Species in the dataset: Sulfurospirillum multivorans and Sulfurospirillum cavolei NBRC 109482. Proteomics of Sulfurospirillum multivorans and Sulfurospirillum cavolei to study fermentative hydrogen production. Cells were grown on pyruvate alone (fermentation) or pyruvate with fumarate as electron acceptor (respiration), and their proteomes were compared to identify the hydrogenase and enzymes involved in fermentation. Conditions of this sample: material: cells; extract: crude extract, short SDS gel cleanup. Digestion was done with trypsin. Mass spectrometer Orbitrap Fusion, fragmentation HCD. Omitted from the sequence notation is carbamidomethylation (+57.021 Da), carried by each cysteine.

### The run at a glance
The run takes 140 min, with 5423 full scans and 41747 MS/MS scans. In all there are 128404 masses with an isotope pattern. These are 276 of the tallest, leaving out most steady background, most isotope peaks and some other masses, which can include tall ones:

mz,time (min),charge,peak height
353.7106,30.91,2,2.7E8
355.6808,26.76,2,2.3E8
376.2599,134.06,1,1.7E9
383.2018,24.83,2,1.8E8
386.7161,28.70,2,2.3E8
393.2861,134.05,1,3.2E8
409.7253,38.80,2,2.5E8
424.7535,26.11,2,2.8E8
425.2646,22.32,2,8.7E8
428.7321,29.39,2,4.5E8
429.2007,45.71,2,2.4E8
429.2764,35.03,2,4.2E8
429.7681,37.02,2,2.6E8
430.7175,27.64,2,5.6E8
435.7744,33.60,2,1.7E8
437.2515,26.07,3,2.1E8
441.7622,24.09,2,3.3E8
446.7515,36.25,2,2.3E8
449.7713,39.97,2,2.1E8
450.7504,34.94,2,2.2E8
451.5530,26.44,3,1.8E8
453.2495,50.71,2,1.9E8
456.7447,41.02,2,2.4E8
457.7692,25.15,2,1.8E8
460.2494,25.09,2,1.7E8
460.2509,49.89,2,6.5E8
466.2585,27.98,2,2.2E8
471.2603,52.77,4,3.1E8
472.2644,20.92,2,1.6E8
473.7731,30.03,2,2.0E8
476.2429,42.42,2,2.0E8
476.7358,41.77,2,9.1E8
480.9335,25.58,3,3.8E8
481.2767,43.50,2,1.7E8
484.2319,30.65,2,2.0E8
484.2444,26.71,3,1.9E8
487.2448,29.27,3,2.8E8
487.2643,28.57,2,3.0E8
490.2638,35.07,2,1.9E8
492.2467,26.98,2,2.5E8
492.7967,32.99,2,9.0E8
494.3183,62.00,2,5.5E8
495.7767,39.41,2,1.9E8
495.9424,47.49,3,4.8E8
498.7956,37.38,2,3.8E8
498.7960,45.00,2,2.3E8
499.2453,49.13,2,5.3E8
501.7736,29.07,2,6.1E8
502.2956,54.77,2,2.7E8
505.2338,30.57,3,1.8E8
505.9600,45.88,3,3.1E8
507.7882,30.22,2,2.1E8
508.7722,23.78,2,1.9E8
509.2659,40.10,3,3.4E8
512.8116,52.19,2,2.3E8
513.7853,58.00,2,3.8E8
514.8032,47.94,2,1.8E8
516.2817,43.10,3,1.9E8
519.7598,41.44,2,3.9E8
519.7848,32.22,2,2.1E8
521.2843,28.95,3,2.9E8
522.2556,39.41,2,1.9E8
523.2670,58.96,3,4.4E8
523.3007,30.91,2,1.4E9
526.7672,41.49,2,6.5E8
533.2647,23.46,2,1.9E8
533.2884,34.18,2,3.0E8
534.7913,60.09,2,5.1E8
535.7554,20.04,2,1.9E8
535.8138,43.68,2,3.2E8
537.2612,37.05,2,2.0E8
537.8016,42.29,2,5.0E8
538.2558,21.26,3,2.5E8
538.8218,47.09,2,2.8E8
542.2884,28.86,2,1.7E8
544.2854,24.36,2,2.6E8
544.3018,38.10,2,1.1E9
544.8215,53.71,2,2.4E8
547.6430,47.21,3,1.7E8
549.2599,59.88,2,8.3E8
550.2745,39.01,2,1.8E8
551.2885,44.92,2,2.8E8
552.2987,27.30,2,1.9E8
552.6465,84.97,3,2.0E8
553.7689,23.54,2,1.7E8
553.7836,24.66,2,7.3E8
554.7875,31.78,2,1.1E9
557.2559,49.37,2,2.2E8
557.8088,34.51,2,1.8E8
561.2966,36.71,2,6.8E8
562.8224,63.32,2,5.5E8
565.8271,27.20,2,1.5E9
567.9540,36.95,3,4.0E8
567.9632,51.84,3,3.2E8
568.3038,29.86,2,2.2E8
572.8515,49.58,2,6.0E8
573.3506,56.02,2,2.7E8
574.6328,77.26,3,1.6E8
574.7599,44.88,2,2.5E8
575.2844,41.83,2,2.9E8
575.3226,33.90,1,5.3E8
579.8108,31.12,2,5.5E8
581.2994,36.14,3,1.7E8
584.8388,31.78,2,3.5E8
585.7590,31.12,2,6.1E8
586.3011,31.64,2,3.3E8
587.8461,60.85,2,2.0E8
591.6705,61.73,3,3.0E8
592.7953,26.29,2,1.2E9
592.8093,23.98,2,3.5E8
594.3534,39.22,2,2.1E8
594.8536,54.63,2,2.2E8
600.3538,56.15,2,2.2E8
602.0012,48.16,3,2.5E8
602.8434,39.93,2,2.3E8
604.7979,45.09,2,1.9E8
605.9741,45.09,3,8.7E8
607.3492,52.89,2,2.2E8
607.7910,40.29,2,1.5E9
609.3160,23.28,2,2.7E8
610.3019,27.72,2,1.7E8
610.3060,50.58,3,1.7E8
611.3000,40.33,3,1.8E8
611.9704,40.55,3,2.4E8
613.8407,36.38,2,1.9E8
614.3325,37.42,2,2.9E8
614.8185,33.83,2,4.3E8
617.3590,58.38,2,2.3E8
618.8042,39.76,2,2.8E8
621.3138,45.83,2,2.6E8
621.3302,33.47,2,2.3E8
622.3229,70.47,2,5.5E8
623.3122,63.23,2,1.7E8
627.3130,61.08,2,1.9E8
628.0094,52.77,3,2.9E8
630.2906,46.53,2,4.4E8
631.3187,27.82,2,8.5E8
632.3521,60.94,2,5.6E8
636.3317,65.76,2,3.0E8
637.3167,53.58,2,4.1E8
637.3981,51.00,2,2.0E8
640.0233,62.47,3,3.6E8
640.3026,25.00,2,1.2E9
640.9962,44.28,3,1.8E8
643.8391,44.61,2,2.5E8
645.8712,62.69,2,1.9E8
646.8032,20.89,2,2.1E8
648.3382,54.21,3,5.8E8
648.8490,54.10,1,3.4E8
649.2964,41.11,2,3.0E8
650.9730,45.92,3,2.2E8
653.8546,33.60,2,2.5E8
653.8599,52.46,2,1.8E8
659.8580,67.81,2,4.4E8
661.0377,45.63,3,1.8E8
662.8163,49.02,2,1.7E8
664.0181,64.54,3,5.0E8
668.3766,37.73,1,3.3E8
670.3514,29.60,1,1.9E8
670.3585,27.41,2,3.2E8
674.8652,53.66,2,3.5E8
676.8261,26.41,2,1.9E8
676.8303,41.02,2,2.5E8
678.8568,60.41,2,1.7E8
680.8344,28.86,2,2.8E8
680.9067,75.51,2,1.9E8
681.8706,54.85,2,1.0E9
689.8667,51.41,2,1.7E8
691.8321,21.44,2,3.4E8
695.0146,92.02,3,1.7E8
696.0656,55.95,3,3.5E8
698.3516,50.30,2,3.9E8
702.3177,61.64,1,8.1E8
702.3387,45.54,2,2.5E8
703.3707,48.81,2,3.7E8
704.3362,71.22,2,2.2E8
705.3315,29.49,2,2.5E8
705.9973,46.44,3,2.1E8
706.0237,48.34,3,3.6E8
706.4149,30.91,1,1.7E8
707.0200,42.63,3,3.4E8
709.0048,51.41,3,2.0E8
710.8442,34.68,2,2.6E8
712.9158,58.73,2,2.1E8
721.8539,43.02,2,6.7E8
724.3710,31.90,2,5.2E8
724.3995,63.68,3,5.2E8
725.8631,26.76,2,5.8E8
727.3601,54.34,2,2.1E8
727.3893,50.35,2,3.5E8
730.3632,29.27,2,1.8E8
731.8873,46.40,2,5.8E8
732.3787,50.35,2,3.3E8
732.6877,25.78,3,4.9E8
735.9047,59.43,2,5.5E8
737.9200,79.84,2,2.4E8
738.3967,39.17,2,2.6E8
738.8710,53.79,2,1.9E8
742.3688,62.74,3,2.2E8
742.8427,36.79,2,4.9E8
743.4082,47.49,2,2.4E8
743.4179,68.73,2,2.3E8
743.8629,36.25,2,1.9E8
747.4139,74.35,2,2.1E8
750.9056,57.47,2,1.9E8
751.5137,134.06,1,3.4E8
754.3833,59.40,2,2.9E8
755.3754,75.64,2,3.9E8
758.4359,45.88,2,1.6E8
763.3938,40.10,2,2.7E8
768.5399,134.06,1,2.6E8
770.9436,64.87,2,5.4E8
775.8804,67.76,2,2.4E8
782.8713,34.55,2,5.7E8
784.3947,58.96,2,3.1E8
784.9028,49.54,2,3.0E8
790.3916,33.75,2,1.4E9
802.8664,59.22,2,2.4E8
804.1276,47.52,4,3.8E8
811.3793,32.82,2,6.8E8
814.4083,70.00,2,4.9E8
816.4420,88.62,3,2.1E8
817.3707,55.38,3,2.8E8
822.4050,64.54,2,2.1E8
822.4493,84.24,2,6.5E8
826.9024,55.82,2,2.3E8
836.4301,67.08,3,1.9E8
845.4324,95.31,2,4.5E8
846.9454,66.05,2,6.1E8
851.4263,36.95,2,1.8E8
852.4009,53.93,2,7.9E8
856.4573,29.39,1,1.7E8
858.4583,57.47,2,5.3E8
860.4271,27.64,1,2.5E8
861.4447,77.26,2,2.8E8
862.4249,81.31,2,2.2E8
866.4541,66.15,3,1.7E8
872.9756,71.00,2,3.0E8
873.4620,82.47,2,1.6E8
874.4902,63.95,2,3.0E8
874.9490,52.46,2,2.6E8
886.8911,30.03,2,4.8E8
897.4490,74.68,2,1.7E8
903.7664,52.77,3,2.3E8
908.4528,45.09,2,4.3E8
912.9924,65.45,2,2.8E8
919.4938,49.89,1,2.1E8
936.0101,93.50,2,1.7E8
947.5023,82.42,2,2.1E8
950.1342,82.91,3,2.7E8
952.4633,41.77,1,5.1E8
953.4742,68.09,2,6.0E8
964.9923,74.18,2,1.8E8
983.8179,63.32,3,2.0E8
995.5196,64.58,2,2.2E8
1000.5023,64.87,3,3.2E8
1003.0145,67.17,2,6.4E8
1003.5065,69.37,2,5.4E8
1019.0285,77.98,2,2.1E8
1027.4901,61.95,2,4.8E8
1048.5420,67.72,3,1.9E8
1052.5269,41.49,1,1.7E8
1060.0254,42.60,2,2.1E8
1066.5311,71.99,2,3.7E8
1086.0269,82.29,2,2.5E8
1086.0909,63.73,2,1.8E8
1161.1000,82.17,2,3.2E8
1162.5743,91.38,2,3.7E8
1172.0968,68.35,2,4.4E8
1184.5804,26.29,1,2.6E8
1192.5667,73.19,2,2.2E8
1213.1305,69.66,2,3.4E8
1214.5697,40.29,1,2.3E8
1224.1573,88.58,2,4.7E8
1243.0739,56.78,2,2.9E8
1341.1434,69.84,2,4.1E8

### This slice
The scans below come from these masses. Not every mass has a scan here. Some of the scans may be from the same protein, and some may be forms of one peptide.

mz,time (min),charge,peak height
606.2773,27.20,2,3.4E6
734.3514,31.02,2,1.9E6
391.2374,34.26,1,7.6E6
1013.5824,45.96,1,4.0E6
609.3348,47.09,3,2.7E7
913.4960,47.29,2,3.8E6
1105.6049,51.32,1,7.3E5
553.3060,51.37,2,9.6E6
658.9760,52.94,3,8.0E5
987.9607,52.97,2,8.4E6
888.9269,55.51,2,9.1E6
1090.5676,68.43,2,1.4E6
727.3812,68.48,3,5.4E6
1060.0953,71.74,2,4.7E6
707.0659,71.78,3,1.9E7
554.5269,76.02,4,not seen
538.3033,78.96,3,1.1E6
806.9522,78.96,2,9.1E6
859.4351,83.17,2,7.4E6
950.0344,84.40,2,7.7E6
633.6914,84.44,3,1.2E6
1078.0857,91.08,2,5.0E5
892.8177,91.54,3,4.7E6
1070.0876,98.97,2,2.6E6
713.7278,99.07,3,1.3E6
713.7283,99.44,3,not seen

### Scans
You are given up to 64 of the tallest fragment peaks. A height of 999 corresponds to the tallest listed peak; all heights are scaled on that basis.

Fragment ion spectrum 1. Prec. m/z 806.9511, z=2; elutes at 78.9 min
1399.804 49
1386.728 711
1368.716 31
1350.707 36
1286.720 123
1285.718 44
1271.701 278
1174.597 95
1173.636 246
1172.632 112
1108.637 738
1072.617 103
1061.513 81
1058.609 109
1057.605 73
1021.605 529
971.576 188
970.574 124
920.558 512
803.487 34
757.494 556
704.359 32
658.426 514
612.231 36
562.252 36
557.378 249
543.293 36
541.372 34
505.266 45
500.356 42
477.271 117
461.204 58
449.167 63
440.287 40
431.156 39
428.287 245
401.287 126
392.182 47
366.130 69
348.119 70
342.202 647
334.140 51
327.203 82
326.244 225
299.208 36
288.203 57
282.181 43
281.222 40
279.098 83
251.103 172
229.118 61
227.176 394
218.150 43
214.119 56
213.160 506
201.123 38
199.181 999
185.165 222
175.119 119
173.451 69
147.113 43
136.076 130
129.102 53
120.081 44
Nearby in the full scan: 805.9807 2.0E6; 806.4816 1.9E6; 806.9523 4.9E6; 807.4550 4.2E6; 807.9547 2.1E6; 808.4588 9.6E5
Best match: LIDYSTYVTGVLLR
Conf.: near certain
Peak labels:
imm(Y) 136.076
y1 175.119
a2 199.181
VT internal 201.123
b2 227.176
ID internal 229.118
YS internal 251.103
DY internal 279.098
y2 288.203
b3 342.202
DYS-H2O internal 348.119
DYS internal 366.130
IDY internal 392.182
y3 401.287
a4 477.271
y4 500.356
b4 505.266
y5 557.378
y6 658.426
y7 757.494
y8 920.558
y9 1021.605
y10 1108.637
y11 1271.701
y12-H2O 1368.716
y12 1386.728
Likely interfering peptide: VLLIDSPAFNLPLAK (2+), giving y1 147.113, b2 213.160, y2 218.150, b3 326.244, y4 428.287, y5 541.372, y9 970.574, y10 1057.605, y11 1172.632, y12 1285.718

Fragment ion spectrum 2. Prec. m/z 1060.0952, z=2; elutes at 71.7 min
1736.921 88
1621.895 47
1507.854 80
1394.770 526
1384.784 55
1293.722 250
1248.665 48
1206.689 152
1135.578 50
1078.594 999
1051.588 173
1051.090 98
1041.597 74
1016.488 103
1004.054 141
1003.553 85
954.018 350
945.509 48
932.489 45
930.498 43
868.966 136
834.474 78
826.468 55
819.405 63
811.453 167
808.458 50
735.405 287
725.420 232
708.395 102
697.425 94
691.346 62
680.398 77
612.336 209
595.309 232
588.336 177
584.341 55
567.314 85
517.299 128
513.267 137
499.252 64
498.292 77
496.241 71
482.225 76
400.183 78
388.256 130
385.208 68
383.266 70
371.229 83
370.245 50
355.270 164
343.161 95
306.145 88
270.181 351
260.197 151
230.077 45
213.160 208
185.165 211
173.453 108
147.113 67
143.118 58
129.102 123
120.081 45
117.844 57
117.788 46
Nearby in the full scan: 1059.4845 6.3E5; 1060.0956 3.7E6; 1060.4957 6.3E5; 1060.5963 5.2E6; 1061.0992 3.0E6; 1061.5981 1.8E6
Best match: IVGIDNITSKPFVFAEQLK
Conf.: near certain
Peak labels:
imm(F) 120.081
y1-H2O 129.102
y1 147.113
a2 185.165
b2 213.160
DN internal 230.077
y2 260.197
b3 270.181
IDN internal 343.161
a4 355.270
y3-H2O 370.245
y3-NH3 371.229
b4 383.266
VGID internal 385.208
y3 388.256
GIDN internal 400.183
b5 498.292
y4 517.299
a6 584.341
y5 588.336
b6-NH3 595.309
b6 612.336
PFVFAE internal 691.346
a7 697.425
b7-NH3 708.395
b7 725.420
y6 735.405
b8-H2O 808.458
y14^2 811.453
b8 826.468
y7 834.474
y15^2 868.966
b17^2 930.498
y17-NH3^2 945.509
y17^2 954.018
y18^2 1003.553
y18^2 M+1 1004.054
b10 1041.597
parent-H2O^2 1051.090
parent-NH3^2 1051.588
y9 1078.594
y10 1206.689
y11 1293.722
b13 1384.784
y12 1394.770
y13 1507.854
y14 1621.895
y15 1736.921

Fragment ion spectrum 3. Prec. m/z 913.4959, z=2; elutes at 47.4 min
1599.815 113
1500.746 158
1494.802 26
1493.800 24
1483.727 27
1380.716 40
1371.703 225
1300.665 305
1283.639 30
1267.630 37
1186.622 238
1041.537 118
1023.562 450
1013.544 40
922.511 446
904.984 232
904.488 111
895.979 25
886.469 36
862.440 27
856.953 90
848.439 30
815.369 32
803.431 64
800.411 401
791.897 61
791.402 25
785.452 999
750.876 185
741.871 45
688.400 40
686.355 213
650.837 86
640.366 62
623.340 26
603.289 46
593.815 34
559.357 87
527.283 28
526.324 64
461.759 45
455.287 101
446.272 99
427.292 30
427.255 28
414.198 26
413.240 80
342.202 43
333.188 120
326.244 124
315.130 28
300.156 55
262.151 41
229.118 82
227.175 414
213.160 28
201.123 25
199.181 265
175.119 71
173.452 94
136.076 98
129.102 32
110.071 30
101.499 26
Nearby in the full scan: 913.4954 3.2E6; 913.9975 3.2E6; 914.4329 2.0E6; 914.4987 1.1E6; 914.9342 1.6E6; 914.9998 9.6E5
Best match: IIVEANYTHPEIIASR
Conf.: near certain
Peak labels:
imm(H) 110.071
imm(Y) 136.076
y1 175.119
a2 199.181
VE-CO internal 201.123
IV internal 213.160
b2 227.175
VE internal 229.118
y2 262.151
VEA internal 300.156
EAN internal 315.130
b3 326.244
y3 333.188
IVE internal 342.202
IVEA internal 413.240
VEAN internal 414.198
EIIA internal 427.255
a4 427.292
y4 446.272
b4 455.287
y8^2 461.759
b5 526.324
y5 559.357
y10^2 593.815
b6-NH3 623.340
b6 640.366
y11^2 650.837
y12^2 686.355
y6 688.400
y13-H2O^2 741.871
y13^2 750.876
y7 785.452
y14-H2O^2 791.402
y14-NH3^2 791.897
y14^2 800.411
b7 803.431
y15-NH3^2 848.439
y15^2 856.953
b8-H2O 886.469
parent-NH3^2 904.984
y8 922.511
a9 1013.544
y9 1023.562
b9 1041.537
y10 1186.622
b11 1267.630
y11-NH3 1283.639
y11 1300.665
y12 1371.703
b12 1380.716
y13-NH3 1483.727
b13 1493.800
b13 M+1 1494.802
y13 1500.746
y14 1599.815

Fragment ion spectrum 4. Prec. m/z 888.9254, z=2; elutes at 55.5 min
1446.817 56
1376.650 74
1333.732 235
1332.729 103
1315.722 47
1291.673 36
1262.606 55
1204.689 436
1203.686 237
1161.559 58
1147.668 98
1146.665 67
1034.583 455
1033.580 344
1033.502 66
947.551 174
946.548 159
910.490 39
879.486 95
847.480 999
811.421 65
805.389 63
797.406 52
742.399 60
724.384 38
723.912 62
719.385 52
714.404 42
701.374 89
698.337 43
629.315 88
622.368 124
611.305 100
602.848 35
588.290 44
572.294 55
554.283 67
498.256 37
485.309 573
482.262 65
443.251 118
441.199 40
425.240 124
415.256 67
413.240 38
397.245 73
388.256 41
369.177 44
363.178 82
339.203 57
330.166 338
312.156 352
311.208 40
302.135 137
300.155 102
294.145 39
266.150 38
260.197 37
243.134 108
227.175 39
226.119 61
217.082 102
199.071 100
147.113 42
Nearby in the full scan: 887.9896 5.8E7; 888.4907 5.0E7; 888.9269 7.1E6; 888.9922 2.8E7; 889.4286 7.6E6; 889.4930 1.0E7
Best match: SDVVNTQDICEEIVR
Conf.: very likely
Peak labels:
b3 302.135
y6 805.389
y8 1033.502
y9 1161.559
y10 1262.606
y11 1376.650
Likely interfering peptide: ESLLEGLSVPQHPGAIK (2+), giving y1 147.113, b2 217.082, y2 260.197, b3 330.166, y4 388.256, b4 443.251, y5 485.309, b5 572.294, y6 622.368, b6 629.315, b7 742.399, y8 847.480, y9 946.548, y10 1033.580, y11 1146.665, y12 1203.686, y13 1332.729

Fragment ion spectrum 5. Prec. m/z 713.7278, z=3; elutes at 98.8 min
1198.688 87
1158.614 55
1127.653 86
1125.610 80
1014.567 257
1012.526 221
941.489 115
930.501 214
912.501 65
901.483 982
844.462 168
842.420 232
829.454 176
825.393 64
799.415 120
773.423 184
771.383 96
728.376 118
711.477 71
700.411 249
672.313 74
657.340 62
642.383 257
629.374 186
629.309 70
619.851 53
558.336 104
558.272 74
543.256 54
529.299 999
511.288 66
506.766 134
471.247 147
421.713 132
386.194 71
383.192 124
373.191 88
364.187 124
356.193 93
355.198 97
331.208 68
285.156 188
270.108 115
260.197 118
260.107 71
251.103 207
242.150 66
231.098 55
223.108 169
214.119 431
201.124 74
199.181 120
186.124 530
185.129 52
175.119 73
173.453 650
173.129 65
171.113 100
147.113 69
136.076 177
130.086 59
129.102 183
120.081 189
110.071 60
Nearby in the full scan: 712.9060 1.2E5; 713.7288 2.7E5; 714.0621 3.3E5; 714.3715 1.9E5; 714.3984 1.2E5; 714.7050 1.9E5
Best match: NVAAGQMVAVALIGAMLPGDLK
Conf.: near certain
Peak labels:
y1-H2O 129.102
y1-NH3 130.086
y1 147.113
VA internal 171.113
AL internal 185.129
a2 186.124
b2 214.119
VAA internal 242.150
QM internal 260.107
y2 260.197
PGD internal 270.108
b3 285.156
b4 356.193
IGAM internal 373.191
LPGD internal 383.192
y5-H2O 511.288
y5 529.299
y6 642.383
b7 672.313
b8 771.383
y7 773.423
b9-NH3 825.393
b9 842.420
y8 844.462
y9 901.483
b10 941.489
b11 1012.526
y10 1014.567
b12 1125.610
y11 1127.653
y12 1198.688

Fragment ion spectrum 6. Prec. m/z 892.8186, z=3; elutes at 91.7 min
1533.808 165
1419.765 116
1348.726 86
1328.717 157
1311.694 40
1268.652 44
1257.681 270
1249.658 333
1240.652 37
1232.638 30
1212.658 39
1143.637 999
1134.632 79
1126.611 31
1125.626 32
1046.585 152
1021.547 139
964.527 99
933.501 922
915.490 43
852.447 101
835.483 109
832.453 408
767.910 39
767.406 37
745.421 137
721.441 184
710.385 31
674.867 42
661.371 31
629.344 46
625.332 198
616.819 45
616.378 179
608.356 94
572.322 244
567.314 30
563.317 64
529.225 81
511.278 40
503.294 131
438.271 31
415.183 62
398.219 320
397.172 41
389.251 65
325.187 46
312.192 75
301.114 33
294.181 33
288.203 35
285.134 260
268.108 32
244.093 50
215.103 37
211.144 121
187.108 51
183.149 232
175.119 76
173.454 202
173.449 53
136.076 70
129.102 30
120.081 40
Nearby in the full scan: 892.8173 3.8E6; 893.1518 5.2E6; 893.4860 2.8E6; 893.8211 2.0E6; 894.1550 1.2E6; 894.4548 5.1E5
Best match: FHLPLLNEGLDVANPITSELNTLR
Conf.: near certain
Peak labels:
imm(F) 120.081
y1 175.119
LP-CO internal 183.149
DV-CO internal 187.108
LP internal 211.144
DV internal 215.103
NE internal 244.093
b2 285.134
y2 288.203
PIT-H2O internal 294.181
NEG internal 301.114
PIT internal 312.192
NPI internal 325.187
y3 389.251
b3 398.219
EGLD internal 415.183
PLLN internal 438.271
y4 503.294
b9^2 511.278
y10-H2O^2 563.317
PLLNE internal 567.314
y10^2 572.322
b5 608.356
y5 616.378
b11-NH3^2 616.819
b11^2 625.332
y11^2 629.344
b12^2 674.867
b13^2 710.385
b6 721.441
y6 745.421
b14^2 767.406
b14^2 M+1 767.910
y7 832.453
b7 835.483
y8-H2O 915.490
y8 933.501
b8 964.527
b9 1021.547
y9 1046.585
y10-H2O 1125.626
y10-NH3 1126.611
b10 1134.632
y10 1143.637
b11-NH3 1232.638
y11-NH3 1240.652
b11 1249.658
y11 1257.681
y12-NH3 1311.694
y12 1328.717
b12 1348.726
b13 1419.765
b14 1533.808

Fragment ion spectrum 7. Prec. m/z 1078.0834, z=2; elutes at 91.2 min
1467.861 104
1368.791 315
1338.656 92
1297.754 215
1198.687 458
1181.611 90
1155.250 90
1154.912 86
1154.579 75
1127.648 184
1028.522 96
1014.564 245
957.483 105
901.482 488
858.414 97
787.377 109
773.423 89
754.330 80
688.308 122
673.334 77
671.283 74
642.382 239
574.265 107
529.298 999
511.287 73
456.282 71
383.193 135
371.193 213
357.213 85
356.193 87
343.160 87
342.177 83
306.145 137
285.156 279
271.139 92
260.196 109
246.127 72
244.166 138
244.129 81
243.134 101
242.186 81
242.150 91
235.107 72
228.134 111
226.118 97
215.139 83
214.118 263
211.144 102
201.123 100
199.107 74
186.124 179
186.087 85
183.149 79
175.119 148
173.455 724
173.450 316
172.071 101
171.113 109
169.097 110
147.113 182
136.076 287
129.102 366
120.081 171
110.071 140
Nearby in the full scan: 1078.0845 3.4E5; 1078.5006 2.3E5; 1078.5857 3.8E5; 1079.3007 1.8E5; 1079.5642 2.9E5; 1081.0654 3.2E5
Relative to scan 5, this peptide measures about 15.99 Da heavier. Recurring here: scan 5's y2, y5, y6, y7, y9, y10, y11 and y12. Shifted by that mass: that scan's b7 to 688.308, b8 to 787.377, b9 to 858.414, b10 to 957.483, b11 to 1028.522.
Best match: NVAAGQM[Oxidation]VAVALIGAMLPGDLK
Conf.: near certain
Peak labels:
y1-H2O 129.102
y1 147.113
VA internal 171.113
LP-CO internal 183.149
GQ internal 186.087
a2 186.124
LP internal 211.144
b2 214.118
VAA internal 242.150
y2-H2O 242.186
y2 260.196
b3 285.156
b4 356.193
y3-H2O 357.213
LPGD internal 383.193
y5-H2O 511.287
y5 529.298
y6 642.382
b7-NH3 671.283
b7 688.308
y7 773.423
b8 787.377
b9 858.414
y9 901.482
b10 957.483
y10 1014.564
b11 1028.522
y11 1127.648
y12 1198.687
y13 1297.754
y14 1368.791
y15 1467.861

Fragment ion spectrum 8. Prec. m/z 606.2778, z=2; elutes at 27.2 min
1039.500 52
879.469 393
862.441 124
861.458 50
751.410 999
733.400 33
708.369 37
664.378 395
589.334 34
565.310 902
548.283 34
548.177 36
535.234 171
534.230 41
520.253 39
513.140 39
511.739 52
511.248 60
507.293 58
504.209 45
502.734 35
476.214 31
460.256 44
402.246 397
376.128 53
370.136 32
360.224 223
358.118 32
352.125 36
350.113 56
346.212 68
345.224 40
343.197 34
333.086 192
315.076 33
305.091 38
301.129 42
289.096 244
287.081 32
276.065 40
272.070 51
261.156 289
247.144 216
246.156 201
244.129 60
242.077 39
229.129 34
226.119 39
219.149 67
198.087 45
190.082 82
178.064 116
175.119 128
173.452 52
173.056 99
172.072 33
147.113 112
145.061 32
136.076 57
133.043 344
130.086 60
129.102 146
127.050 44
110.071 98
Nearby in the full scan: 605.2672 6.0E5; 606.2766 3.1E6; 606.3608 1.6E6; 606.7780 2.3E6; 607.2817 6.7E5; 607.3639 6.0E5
Best match: GDCQSVYGVAR
Conf.: near certain
Peak labels:
imm(C(cam)) 133.043
imm(Y) 136.076
a2 145.061
b2 173.056
y1 175.119
y2-NH3 229.129
y2 246.156
DC internal 276.065
CQ internal 289.096
a3 305.091
b3-H2O 315.076
b3 333.086
y3 345.224
CQS-H2O internal 358.118
CQS internal 376.128
y4 402.246
y9-H2O^2 511.248
y9-NH3^2 511.739
y9^2 520.253
b5 548.177
y5-NH3 548.283
y5 565.310
y6 664.378
y7-H2O 733.400
y7 751.410
y8-H2O 861.458
y8-NH3 862.441
y8 879.469
y9 1039.500

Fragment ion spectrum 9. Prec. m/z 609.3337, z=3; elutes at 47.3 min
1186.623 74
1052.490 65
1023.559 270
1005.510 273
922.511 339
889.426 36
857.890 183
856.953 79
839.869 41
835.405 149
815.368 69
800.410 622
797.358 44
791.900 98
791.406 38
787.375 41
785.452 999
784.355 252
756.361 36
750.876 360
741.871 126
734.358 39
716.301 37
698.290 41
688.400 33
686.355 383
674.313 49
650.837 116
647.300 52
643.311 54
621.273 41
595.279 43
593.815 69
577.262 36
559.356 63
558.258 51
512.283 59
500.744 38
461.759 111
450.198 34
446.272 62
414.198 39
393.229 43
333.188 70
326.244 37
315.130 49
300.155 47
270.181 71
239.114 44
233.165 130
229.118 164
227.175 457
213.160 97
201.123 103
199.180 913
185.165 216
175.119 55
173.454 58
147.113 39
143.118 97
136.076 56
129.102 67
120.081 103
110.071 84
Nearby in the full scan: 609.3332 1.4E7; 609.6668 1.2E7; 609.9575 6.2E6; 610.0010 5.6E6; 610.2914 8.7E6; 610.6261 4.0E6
Same neutral mass as scan 3, at another charge and at about the same time. Recurring here: scan 3's y9, y10, y10^2, y11^2, y12^2, y13^2, y14^2 and y15^2.
Best match: IIVEANYTHPEIIASR
Conf.: near certain
Peak labels:
imm(H) 110.071
imm(Y) 136.076
y1 175.119
IV-CO internal 185.165
a2 199.180
VE-CO internal 201.123
IV internal 213.160
b2 227.175
VE internal 229.118
TH internal 239.114
VEA internal 300.155
EAN internal 315.130
b3 326.244
y3 333.188
y7^2 393.229
VEAN internal 414.198
y4 446.272
ANYT internal 450.198
y8^2 461.759
y9^2 512.283
y5 559.356
y10^2 593.815
y11^2 650.837
y12^2 686.355
y6 688.400
y13-H2O^2 741.871
y13^2 750.876
y7 785.452
y14-H2O^2 791.406
y14-NH3^2 791.900
y14^2 800.410
y15^2 856.953
y8 922.511
y9 1023.559
y10 1186.623

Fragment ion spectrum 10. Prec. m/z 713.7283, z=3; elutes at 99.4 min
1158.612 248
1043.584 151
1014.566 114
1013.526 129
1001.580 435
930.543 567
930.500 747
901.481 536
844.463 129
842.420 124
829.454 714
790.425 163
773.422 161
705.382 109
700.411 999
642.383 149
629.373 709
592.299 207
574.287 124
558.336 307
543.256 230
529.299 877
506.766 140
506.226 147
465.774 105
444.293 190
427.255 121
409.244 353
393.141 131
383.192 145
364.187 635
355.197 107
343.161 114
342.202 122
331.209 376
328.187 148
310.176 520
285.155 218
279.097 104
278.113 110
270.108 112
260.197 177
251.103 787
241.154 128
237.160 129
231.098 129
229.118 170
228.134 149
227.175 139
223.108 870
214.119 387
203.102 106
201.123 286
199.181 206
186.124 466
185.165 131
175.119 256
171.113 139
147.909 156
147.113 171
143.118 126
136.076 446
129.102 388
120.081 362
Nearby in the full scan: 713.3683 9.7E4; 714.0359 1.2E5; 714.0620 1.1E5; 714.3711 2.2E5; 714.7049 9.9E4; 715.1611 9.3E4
The same precursor as scan 5. The peaks in common include that scan's y1, y2, y5, y6, y7, y8, y9 and y10.
Best match: NVAAGQMVAVALIGAMLPGDLK
Conf.: near certain
Peak labels:
y1-H2O 129.102
y1 147.113
a2 186.124
b2 214.119
y2 260.197
b3 285.155
y5 529.299
y6 642.383
y7 773.422
b9 842.420
y8 844.463
y9 901.481
y10 1014.566
Likely interfering peptide: SYLIDLNYDITEAANIGVR (3+), giving y1 175.119, b2 251.103, y3 331.209, b3 364.187, y4 444.293, y5 558.336, b5 592.299, y6 629.373, y7 700.411, b6 705.382, y8 829.454, y9 930.500, y10 1043.584, y11 1158.612

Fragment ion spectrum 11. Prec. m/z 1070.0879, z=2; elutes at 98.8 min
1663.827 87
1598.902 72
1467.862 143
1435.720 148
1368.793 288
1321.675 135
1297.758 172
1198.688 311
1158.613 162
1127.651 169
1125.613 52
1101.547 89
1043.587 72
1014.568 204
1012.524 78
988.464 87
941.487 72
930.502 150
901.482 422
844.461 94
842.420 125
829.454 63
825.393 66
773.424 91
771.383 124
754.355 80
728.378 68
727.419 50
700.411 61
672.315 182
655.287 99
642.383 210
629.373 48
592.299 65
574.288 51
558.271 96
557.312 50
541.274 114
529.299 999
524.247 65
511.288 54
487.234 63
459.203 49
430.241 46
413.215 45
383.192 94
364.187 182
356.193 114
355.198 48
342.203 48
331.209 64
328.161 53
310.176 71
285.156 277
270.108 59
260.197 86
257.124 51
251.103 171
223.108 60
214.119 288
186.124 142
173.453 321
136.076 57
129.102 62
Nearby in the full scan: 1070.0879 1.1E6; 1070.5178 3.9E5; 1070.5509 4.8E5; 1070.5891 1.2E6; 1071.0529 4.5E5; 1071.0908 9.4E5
The same neutral mass as scan 5, in a different charge state and at about the same time. Shared peaks include scan 5's y5, y6, y7, y8, y9, y10, y11 and y12.
Best match: NVAAGQMVAVALIGAMLPGDLK
Conf.: near certain
Peak labels:
y1-H2O 129.102
a2 186.124
b2 214.119
AGQ internal 257.124
y2 260.197
PGD internal 270.108
b3 285.156
AAGQ internal 328.161
b4 356.193
LPGD internal 383.192
b5 413.215
y5-H2O 511.288
b6-NH3 524.247
y5 529.299
b6 541.274
y6 642.383
b7-NH3 655.287
b7 672.315
b8-NH3 754.355
b8 771.383
y7 773.424
b9-NH3 825.393
b9 842.420
y8 844.461
y9 901.482
b10 941.487
b11 1012.524
y10 1014.568
b12 1125.613
y11 1127.651
y12 1198.688
y13 1297.758
y14 1368.793
y15 1467.862
y16 1598.902
Likely interfering peptide: SYLIDLNYDITEAANIGVR (2+), giving b2 251.103, y3 331.209, b3 364.187, b5 592.299, y6 629.373, y7 700.411, y8 829.454, y9 930.502, y10 1043.587, y11 1158.613, y12 1321.675, y13 1435.720, y15 1663.827

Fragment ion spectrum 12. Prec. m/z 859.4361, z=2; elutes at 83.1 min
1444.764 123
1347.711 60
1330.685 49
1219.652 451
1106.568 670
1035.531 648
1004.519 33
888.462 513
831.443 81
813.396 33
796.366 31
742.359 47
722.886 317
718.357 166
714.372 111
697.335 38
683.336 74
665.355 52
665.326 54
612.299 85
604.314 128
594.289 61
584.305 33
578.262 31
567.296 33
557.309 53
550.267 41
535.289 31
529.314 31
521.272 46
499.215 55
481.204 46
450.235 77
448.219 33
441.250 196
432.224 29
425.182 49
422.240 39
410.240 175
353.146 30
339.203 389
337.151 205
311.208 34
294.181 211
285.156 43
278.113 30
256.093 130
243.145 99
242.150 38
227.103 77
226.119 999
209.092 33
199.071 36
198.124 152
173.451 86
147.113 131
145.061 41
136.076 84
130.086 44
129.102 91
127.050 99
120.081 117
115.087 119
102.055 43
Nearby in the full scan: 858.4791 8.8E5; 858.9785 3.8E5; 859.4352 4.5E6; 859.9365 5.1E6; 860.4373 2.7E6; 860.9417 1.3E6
Best match: GSEPQLAFGLNYFFK
Conf.: near certain
Peak labels:
imm(E) 102.055
imm(F) 120.081
b2-H2O 127.050
y1-H2O 129.102
y1-NH3 130.086
imm(Y) 136.076
b2 145.061
y1 147.113
PQ-CO internal 198.124
EP-H2O internal 209.092
PQ internal 226.119
EP internal 227.103
QL internal 242.150
b3-H2O 256.093
NY internal 278.113
GLN internal 285.156
y2 294.181
PQL internal 339.203
b4-H2O 353.146
PQLA internal 410.240
NYF internal 425.182
FGLN internal 432.224
y3 441.250
GLNY internal 448.219
b5-H2O 481.204
b5 499.215
PQLAF internal 557.309
a6 584.305
b6-H2O 594.289
y4 604.314
b6 612.299
b7-H2O 665.326
b7 683.336
y12-NH3^2 714.372
y5 718.357
y12^2 722.886
y6 831.443
y7 888.462
y8 1035.531
y9 1106.568
y10 1219.652
y11-NH3 1330.685
y11 1347.711
y12 1444.764

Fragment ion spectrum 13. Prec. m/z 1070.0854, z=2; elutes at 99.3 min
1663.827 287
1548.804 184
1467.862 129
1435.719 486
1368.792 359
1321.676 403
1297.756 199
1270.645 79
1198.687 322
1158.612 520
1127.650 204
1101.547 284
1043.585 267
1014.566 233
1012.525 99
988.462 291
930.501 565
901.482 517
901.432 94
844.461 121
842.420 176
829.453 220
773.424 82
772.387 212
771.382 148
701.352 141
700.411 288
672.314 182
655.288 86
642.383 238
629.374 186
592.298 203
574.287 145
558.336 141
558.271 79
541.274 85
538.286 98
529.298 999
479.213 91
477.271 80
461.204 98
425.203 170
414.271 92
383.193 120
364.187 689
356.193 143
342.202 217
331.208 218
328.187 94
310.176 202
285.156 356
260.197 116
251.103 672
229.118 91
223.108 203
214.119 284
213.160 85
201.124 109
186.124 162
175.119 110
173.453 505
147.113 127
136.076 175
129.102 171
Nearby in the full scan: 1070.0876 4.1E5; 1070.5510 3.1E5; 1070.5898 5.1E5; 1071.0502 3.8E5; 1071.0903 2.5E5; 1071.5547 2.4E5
Same precursor as scan 11 and at about the same time. Recurring here: scan 11's y8, y9, y10, y11, y12, y13, y14 and y15.
Best match: NVAAGQMVAVALIGAMLPGDLK
Conf.: near certain
Peak labels:
y1-H2O 129.102
y1 147.113
a2 186.124
b2 214.119
y2 260.197
b3 285.156
b4 356.193
LPGD internal 383.193
y5 529.298
b6 541.274
y6 642.383
b7-NH3 655.288
b7 672.314
b8 771.382
y7 773.424
b9 842.420
y8 844.461
y9 901.482
b11 1012.525
y10 1014.566
y11 1127.650
y12 1198.687
y13 1297.756
y14 1368.792
y15 1467.862

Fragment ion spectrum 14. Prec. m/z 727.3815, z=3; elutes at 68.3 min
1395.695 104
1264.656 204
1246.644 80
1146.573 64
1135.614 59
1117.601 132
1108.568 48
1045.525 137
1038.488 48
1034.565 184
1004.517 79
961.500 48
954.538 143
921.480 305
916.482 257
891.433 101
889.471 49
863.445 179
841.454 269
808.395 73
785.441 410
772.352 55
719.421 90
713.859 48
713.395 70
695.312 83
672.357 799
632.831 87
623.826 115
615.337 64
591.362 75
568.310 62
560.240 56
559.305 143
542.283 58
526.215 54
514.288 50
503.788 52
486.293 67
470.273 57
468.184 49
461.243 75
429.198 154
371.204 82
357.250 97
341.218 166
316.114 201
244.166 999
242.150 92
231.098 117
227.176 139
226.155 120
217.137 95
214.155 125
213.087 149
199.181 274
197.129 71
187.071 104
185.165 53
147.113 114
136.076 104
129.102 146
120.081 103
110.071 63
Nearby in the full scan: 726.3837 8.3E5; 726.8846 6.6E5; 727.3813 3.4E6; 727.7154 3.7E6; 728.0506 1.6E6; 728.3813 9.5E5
Best match: IINIHQSDLTEMIGEEIPK
Conf.: near certain
Peak labels:
imm(H) 110.071
y1-H2O 129.102
y1 147.113
GE internal 187.071
a2 199.181
TE-H2O internal 213.087
y2-H2O 226.155
b2 227.176
TE internal 231.098
y2 244.166
GEE internal 316.114
b3 341.218
y3 357.250
IGEE internal 429.198
b8^2 461.243
HQSD internal 468.184
y4 486.293
b10-H2O^2 559.305
b10^2 568.310
b5 591.362
y5 615.337
b11-H2O^2 623.826
b11^2 632.831
y6 672.357
b6 719.421
y7 785.441
y8 916.482
b8 921.480
b9 1034.565
y9 1045.525
b10-H2O 1117.601
b10 1135.614
y10 1146.573
b11-H2O 1246.644
b11 1264.656
b12 1395.695
Likely interfering peptide: QIVIPDSPEFVLGASGVVSHK (3+), giving b2 242.150, y3 371.204, y4 470.273, y7 713.395, y9 841.454, y10 954.538

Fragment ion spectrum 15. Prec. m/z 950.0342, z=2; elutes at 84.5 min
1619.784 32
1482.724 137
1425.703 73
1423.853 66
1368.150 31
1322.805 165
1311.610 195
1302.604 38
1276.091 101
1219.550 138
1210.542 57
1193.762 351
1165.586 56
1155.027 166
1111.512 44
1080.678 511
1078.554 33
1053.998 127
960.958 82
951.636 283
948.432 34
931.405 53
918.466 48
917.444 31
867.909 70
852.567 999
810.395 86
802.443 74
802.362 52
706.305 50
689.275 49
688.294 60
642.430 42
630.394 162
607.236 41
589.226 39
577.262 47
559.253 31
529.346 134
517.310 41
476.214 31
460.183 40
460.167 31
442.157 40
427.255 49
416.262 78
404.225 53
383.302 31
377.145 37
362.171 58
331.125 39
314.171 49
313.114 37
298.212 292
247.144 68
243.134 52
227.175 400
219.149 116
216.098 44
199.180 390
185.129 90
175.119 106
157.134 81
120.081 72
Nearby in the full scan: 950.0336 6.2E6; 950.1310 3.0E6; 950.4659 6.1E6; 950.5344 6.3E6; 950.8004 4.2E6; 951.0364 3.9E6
Best match: VFDNTEIEVPLIIQLR
Conf.: near certain
Peak labels:
imm(F) 120.081
y1 175.119
NT internal 216.098
a2 219.149
EI internal 243.134
b2 247.144
DNT-H2O internal 313.114
DNT internal 331.125
b3 362.171
FDN internal 377.145
y3 416.262
DNTE internal 460.167
b4 476.214
y4 529.346
b5-H2O 559.253
b5 577.262
y5 642.430
b6-H2O 688.294
b6-NH3 689.275
b6 706.305
b7-NH3 802.362
y7 852.567
b8-NH3 931.405
b8 948.432
y8 951.636
y9 1080.678
y10 1193.762
y11 1322.805
y12 1423.853
Likely interfering peptide: ILALESDWSVDHGPYSEFGDLLTQR (3+), giving b2 227.175, b3 298.212, y3 404.225, y4 517.310, y5 630.394, y7 802.443, y9 1078.554, y10 1165.586, y12 1425.703, y13 1482.724, y14 1619.784

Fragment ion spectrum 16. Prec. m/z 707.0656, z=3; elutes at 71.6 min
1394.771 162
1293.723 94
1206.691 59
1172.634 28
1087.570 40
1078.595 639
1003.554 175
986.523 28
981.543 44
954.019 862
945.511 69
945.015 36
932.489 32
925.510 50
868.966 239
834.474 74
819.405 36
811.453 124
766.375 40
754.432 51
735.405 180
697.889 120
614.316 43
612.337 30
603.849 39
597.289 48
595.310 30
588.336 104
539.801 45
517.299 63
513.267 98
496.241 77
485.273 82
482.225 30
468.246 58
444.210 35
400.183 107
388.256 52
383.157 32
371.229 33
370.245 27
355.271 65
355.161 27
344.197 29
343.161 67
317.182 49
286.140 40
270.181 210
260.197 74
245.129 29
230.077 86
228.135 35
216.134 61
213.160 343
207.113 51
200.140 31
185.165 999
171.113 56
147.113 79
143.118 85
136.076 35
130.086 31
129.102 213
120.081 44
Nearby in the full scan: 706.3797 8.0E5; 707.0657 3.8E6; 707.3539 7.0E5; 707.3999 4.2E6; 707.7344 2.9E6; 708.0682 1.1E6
The same neutral mass as scan 2, at another charge and at about the same time. The peaks in common include scan 2's y9, y10, y11, y12, y14^2, y15^2, y17^2 and y18^2.
Best match: IVGIDNITSKPFVFAEQLK
Conf.: near certain
Peak labels:
imm(F) 120.081
y1-H2O 129.102
y1-NH3 130.086
GI-CO internal 143.118
y1 147.113
GI internal 171.113
a2 185.165
NI-CO internal 200.140
b2 213.160
SK internal 216.134
NI internal 228.135
DN internal 230.077
PF internal 245.129
y2 260.197
b3 270.181
GID internal 286.140
TSK internal 317.182
IDN internal 343.161
PFV internal 344.197
y3-H2O 370.245
y3-NH3 371.229
y3 388.256
GIDN internal 400.183
DNIT internal 444.210
y4 517.299
y9^2 539.801
y5 588.336
b6-NH3 595.310
y10^2 603.849
b6 612.337
y12^2 697.889
y6 735.405
y13^2 754.432
y14^2 811.453
y7 834.474
y15^2 868.966
y16^2 925.510
y17-H2O^2 945.015
y17-NH3^2 945.511
y17^2 954.019
y8 981.543
y18^2 1003.554
y9 1078.595
y10 1206.691
y11 1293.723
y12 1394.771

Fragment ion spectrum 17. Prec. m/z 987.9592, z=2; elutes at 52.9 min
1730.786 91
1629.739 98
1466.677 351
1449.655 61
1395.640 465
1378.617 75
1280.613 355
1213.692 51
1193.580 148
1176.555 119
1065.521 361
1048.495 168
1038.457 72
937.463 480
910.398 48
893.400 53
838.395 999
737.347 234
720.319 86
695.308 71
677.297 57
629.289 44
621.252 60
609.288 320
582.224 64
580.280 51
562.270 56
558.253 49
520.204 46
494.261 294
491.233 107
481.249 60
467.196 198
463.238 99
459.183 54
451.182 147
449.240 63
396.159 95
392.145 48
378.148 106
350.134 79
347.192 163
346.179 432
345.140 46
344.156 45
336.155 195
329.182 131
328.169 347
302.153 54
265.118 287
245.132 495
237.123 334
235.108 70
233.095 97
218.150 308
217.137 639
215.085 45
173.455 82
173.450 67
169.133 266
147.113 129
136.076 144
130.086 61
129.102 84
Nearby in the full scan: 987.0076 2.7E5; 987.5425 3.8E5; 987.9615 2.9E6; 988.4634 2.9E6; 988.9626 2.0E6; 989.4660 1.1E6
Best match: IMTYADSQQVTQDFEAK
Conf.: near certain
Peak labels:
y1-H2O 129.102
y1-NH3 130.086
imm(Y) 136.076
y1 147.113
MT-H2O internal 215.085
a2 217.137
y2 218.150
MT internal 233.095
YA internal 235.108
TY-CO internal 237.123
b2 245.132
TY internal 265.118
b3-H2O 328.169
y3-H2O 329.182
TYA internal 336.155
SQQ internal 344.156
TQD internal 345.140
b3 346.179
y3 347.192
YAD internal 350.134
MTY-H2O internal 378.148
DFE internal 392.145
MTY internal 396.159
TYAD internal 451.182
DSQQ internal 459.183
MTYA internal 467.196
b4-H2O 491.233
y4 494.261
QDFE internal 520.204
b5-H2O 562.270
b5 580.280
y5 609.288
b6-H2O 677.297
b6 695.308
y6-NH3 720.319
y6 737.347
y7 838.395
b8 910.398
y8 937.463
b9 1038.457
y9-NH3 1048.495
y9 1065.521
y10-NH3 1176.555
y10 1193.580
y11 1280.613
y12-NH3 1378.617
y12 1395.640
y13-NH3 1449.655
y13 1466.677
y14 1629.739
y15 1730.786

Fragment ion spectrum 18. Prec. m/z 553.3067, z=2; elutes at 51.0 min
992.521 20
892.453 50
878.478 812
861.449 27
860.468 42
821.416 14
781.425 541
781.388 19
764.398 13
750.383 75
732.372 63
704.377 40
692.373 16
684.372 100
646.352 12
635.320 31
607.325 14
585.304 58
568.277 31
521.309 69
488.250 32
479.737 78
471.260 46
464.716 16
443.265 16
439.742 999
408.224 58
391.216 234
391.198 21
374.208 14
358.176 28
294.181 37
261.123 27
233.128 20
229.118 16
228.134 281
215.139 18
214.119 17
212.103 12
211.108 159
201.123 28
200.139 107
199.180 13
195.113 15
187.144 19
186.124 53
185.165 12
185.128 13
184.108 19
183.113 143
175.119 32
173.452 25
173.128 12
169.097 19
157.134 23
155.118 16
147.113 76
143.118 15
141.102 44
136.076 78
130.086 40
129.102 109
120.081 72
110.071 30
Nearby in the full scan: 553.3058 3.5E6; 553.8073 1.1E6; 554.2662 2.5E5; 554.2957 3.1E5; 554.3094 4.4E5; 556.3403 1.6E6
Best match: INPPYLNFK
Conf.: near certain
Peak labels:
imm(F) 120.081
y1-H2O 129.102
y1-NH3 130.086
imm(Y) 136.076
y1 147.113
NP-CO internal 184.108
PP internal 195.113
a2 200.139
b2-NH3 211.108
NP internal 212.103
b2 228.134
PY-CO internal 233.128
PY internal 261.123
y2 294.181
PPY internal 358.176
PYL internal 374.208
y3-NH3 391.198
y6^2 391.216
y3 408.224
y7^2 439.742
PPYL internal 471.260
y8-NH3^2 488.250
y4 521.309
b5-NH3 568.277
b5 585.304
PYLNF internal 635.320
y5 684.372
PPYLNF internal 732.372
y6-NH3 764.398
y6 781.425
y7-NH3 861.449
y7 878.478
y8 992.521

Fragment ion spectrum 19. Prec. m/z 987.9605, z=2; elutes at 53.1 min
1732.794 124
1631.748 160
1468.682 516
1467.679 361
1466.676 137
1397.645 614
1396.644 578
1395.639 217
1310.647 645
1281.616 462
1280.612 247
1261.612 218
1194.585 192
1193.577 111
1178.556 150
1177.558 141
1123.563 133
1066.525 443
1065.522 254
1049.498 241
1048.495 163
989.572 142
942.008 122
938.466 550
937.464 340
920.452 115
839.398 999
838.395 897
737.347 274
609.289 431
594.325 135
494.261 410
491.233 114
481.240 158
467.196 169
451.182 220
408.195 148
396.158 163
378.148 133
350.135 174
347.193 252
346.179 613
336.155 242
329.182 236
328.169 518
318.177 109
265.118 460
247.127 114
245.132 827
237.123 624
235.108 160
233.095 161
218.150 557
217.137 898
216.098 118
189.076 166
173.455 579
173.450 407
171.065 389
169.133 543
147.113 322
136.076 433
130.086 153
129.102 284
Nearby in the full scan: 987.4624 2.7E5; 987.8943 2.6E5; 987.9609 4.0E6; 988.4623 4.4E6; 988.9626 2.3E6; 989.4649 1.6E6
Same precursor as scan 17 and at about the same time. The peaks in common include that scan's y6, y7, y8, y9, y10, y11, y12 and y13.
Best match: IMTYADSQQVTQDFEAK
Conf.: near certain
Peak labels:
y1-H2O 129.102
y1-NH3 130.086
imm(Y) 136.076
y1 147.113
SQ internal 216.098
a2 217.137
y2 218.150
MT internal 233.095
YA internal 235.108
TY-CO internal 237.123
b2 245.132
TY internal 265.118
b3-H2O 328.169
y3-H2O 329.182
TYA internal 336.155
b3 346.179
y3 347.193
YAD internal 350.135
MTY-H2O internal 378.148
MTY internal 396.158
TYAD internal 451.182
MTYA internal 467.196
b4-H2O 491.233
y4 494.261
y5 609.289
y6 737.347
y7 838.395
y8 937.464
y9-NH3 1048.495
y9 1065.522
y10 1193.577
y11 1280.612
y12 1395.639
y13 1466.676

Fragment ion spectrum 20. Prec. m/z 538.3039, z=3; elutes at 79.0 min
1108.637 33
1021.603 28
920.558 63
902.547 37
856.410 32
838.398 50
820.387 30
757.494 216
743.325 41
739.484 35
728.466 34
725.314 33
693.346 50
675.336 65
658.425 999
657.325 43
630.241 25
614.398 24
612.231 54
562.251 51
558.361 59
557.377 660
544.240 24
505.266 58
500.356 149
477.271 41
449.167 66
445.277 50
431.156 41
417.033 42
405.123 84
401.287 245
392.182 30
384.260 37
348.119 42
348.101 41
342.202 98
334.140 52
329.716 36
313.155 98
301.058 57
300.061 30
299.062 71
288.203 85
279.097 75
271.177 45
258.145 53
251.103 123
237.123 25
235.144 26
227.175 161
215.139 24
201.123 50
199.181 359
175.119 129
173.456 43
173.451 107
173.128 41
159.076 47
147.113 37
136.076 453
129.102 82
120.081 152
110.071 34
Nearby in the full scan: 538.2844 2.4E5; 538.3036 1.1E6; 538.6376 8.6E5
Same neutral mass as scan 1, at another charge and at about the same time. Recurring here: scan 1's y3, y4, y5, y6, y7, y8, y9 and y10.
Best match: LIDYSTYVTGVLLR
Conf.: near certain
Peak labels:
imm(Y) 136.076
TG internal 159.076
VT-CO internal 173.128
y1 175.119
a2 199.181
VT internal 201.123
b2 227.175
YS internal 251.103
VTG internal 258.145
y2-NH3 271.177
DY internal 279.097
y2 288.203
y6^2 329.716
b3 342.202
y3-NH3 384.260
IDY internal 392.182
y3 401.287
a4 477.271
y4 500.356
b4 505.266
y5 557.377
y6 658.425
b6-H2O 675.336
b6 693.346
y7-H2O 739.484
y7 757.494
b7-H2O 838.398
b7 856.410
y8-H2O 902.547
y8 920.558
y9 1021.603
y10 1108.637

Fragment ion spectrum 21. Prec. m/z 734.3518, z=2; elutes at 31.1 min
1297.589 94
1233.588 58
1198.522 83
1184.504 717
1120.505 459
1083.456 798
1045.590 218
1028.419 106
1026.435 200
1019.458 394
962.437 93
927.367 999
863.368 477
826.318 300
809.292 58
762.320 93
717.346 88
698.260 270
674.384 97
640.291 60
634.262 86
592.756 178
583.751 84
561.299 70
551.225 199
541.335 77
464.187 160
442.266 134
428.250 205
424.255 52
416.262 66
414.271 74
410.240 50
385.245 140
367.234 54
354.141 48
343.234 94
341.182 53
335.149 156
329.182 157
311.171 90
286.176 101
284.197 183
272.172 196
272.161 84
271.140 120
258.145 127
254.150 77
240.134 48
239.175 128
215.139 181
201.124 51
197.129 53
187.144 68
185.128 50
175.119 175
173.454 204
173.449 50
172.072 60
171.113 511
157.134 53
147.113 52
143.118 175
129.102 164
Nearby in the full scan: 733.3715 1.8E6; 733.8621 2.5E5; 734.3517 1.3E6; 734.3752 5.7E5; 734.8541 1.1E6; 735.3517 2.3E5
Best match: VAITGVTQM[Oxidation]SECR
Conf.: near certain
Peak labels:
a2 143.118
AI-CO internal 157.134
b2 171.113
y1 175.119
AI internal 185.128
IT-CO internal 187.144
IT-H2O internal 197.129
VT internal 201.124
IT internal 215.139
TGV-H2O internal 240.134
ITG-H2O internal 254.150
TGV internal 258.145
ITG internal 272.161
b3 284.197
AIT internal 286.176
VTQ-H2O internal 311.171
VTQ internal 329.182
y2 335.149
b4-H2O 367.234
b4 385.245
a5 414.271
b5-H2O 424.255
b5 442.266
y3 464.187
b6 541.335
y4 551.225
y10-H2O^2 583.751
y10^2 592.756
y5-CH4SO 634.262
y11-H2O^2 640.291
y5 698.260
y6-CH4SO 762.320
y6-NH3 809.292
y6 826.318
y7-CH4SO 863.368
y7 927.367
y8-CH4SO 962.437
y9-CH4SO 1019.458
y8 1026.435
y9 1083.456
y10-CH4SO 1120.505
y10 1184.504
y11-CH4SO 1233.588
y11 1297.589

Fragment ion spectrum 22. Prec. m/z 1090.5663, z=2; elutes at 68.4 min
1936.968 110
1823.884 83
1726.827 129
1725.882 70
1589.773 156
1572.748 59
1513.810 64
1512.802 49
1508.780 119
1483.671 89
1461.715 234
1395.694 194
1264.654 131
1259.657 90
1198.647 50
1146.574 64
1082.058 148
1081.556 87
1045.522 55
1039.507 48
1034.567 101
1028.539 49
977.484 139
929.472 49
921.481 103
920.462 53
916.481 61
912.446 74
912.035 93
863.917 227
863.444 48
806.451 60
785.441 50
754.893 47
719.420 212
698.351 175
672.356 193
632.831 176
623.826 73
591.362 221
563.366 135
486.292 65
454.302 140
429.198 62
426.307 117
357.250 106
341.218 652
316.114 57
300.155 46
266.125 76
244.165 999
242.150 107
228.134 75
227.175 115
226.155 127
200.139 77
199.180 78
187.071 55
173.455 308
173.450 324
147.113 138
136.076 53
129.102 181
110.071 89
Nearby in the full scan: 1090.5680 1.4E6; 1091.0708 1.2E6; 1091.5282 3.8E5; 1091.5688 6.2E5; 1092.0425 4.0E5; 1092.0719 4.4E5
The same neutral mass as scan 14, in a different charge state and at about the same time. The peaks in common include scan 14's y2, y3, y4, y6, y7, y8, y9 and y10.
Best match: IINIHQSDLTEMIGEEIPK
Conf.: near certain
Peak labels:
imm(H) 110.071
y1-H2O 129.102
y1 147.113
GE internal 187.071
a2 199.180
IN-CO internal 200.139
y2-H2O 226.155
b2 227.175
IN internal 228.134
y2 244.165
HQ internal 266.125
IGE internal 300.155
GEE internal 316.114
b3 341.218
y3 357.250
a4 426.307
IGEE internal 429.198
b4 454.302
y4 486.292
a5 563.366
b5 591.362
b11-H2O^2 623.826
b11^2 632.831
y6 672.356
b12^2 698.351
b6 719.420
b13^2 754.893
y7 785.441
b7 806.451
y15^2 863.917
b16^2 912.446
y8 916.481
y16^2 920.462
b8 921.481
y17^2 977.484
b9 1034.567
y9 1045.522
parent-H2O^2 1081.556
parent-NH3^2 1082.058
y10 1146.574
y11 1259.657
b11 1264.654
b12 1395.694
y13 1461.715
b13 1508.780
y14-NH3 1572.748
y14 1589.773
y15 1726.827
b16 1823.884
b17 1936.968

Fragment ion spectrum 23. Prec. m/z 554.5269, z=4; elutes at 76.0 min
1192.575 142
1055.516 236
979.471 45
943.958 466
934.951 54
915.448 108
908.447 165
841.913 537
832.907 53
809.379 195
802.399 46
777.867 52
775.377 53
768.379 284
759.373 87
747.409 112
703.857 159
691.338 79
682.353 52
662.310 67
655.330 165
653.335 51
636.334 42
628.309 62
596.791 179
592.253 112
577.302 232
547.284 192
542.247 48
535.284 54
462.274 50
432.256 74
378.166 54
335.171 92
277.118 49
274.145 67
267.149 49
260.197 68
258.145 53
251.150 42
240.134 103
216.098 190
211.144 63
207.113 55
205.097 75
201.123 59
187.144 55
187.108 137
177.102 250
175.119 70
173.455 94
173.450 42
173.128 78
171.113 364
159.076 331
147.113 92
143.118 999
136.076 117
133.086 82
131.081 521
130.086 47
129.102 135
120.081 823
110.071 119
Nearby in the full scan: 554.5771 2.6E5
Best match: AVSAGFFETLHFVFDDREK
Conf.: near certain
Peak labels:
imm(H) 110.071
imm(F) 120.081
y1-H2O 129.102
y1-NH3 130.086
SA-CO internal 131.081
a2 143.118
y1 147.113
SA internal 159.076
b2 171.113
GF-CO internal 177.102
VS internal 187.108
GF internal 205.097
SAG internal 216.098
b3-H2O 240.134
LH internal 251.150
b3 258.145
y4^2 274.145
FE internal 277.118
FET internal 378.166
y3 432.256
y4 547.284
y9^2 596.791
y10^2 653.335
y5 662.310
b13^2 703.857
y12-H2O^2 759.373
y12^2 768.379
b8 809.379
y13-H2O^2 832.907
y13^2 841.913
y7 908.447
y14^2 915.448
y15-H2O^2 934.951
y15^2 943.958
y16^2 979.471
y8 1055.516
y9 1192.575

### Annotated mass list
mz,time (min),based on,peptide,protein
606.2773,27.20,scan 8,GDCQSVYGVAR,pheT
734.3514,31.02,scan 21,VAITGVTQM[Oxidation]SECR,pheT
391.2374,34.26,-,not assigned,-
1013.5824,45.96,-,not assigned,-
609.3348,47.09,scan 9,IIVEANYTHPEIIASR,pheT
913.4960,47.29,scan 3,IIVEANYTHPEIIASR,pheT
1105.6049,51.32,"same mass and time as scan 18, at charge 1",INPPYLNFK,pheT
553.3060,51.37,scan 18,INPPYLNFK,pheT
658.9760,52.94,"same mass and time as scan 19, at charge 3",IMTYADSQQVTQDFEAK,pheT
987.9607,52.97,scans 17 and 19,IMTYADSQQVTQDFEAK,pheT
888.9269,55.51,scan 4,SDVVNTQDICEEIVR,pheT
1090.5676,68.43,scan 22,IINIHQSDLTEMIGEEIPK,pheT
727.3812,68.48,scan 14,IINIHQSDLTEMIGEEIPK,pheT
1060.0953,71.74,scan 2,IVGIDNITSKPFVFAEQLK,pheT
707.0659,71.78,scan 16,IVGIDNITSKPFVFAEQLK,pheT
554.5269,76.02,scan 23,AVSAGFFETLHFVFDDREK,pheT
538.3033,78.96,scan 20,LIDYSTYVTGVLLR,pheT
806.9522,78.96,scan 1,LIDYSTYVTGVLLR,pheT
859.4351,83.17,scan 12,GSEPQLAFGLNYFFK,pheT
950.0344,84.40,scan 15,VFDNTEIEVPLIIQLR,pheT
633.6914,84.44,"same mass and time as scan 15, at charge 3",VFDNTEIEVPLIIQLR,pheT
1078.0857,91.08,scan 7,NVAAGQM[Oxidation]VAVALIGAMLPGDLK,pheT
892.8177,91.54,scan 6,FHLPLLNEGLDVANPITSELNTLR,pheT
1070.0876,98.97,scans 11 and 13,NVAAGQMVAVALIGAMLPGDLK,pheT
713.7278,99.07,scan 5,NVAAGQMVAVALIGAMLPGDLK,pheT
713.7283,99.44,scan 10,NVAAGQMVAVALIGAMLPGDLK,pheT

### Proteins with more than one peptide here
- Scans 1, 2, 3, 4, 5, 6, 7, 8, 9, 10, 11, 12, 13, 14, 15, 16, 17, 18, 19, 20, 21, 22 and 23: 14 peptides of Phenylalanine--tRNA ligase beta subunit (pheT, A0AA86DXI8). These scans cover residues 82-103, 169-179, 224-239, 254-267, 303-315, 323-338, 356-370, 378-413, 445-487, 496-514 and 518-541 of its 779 residues.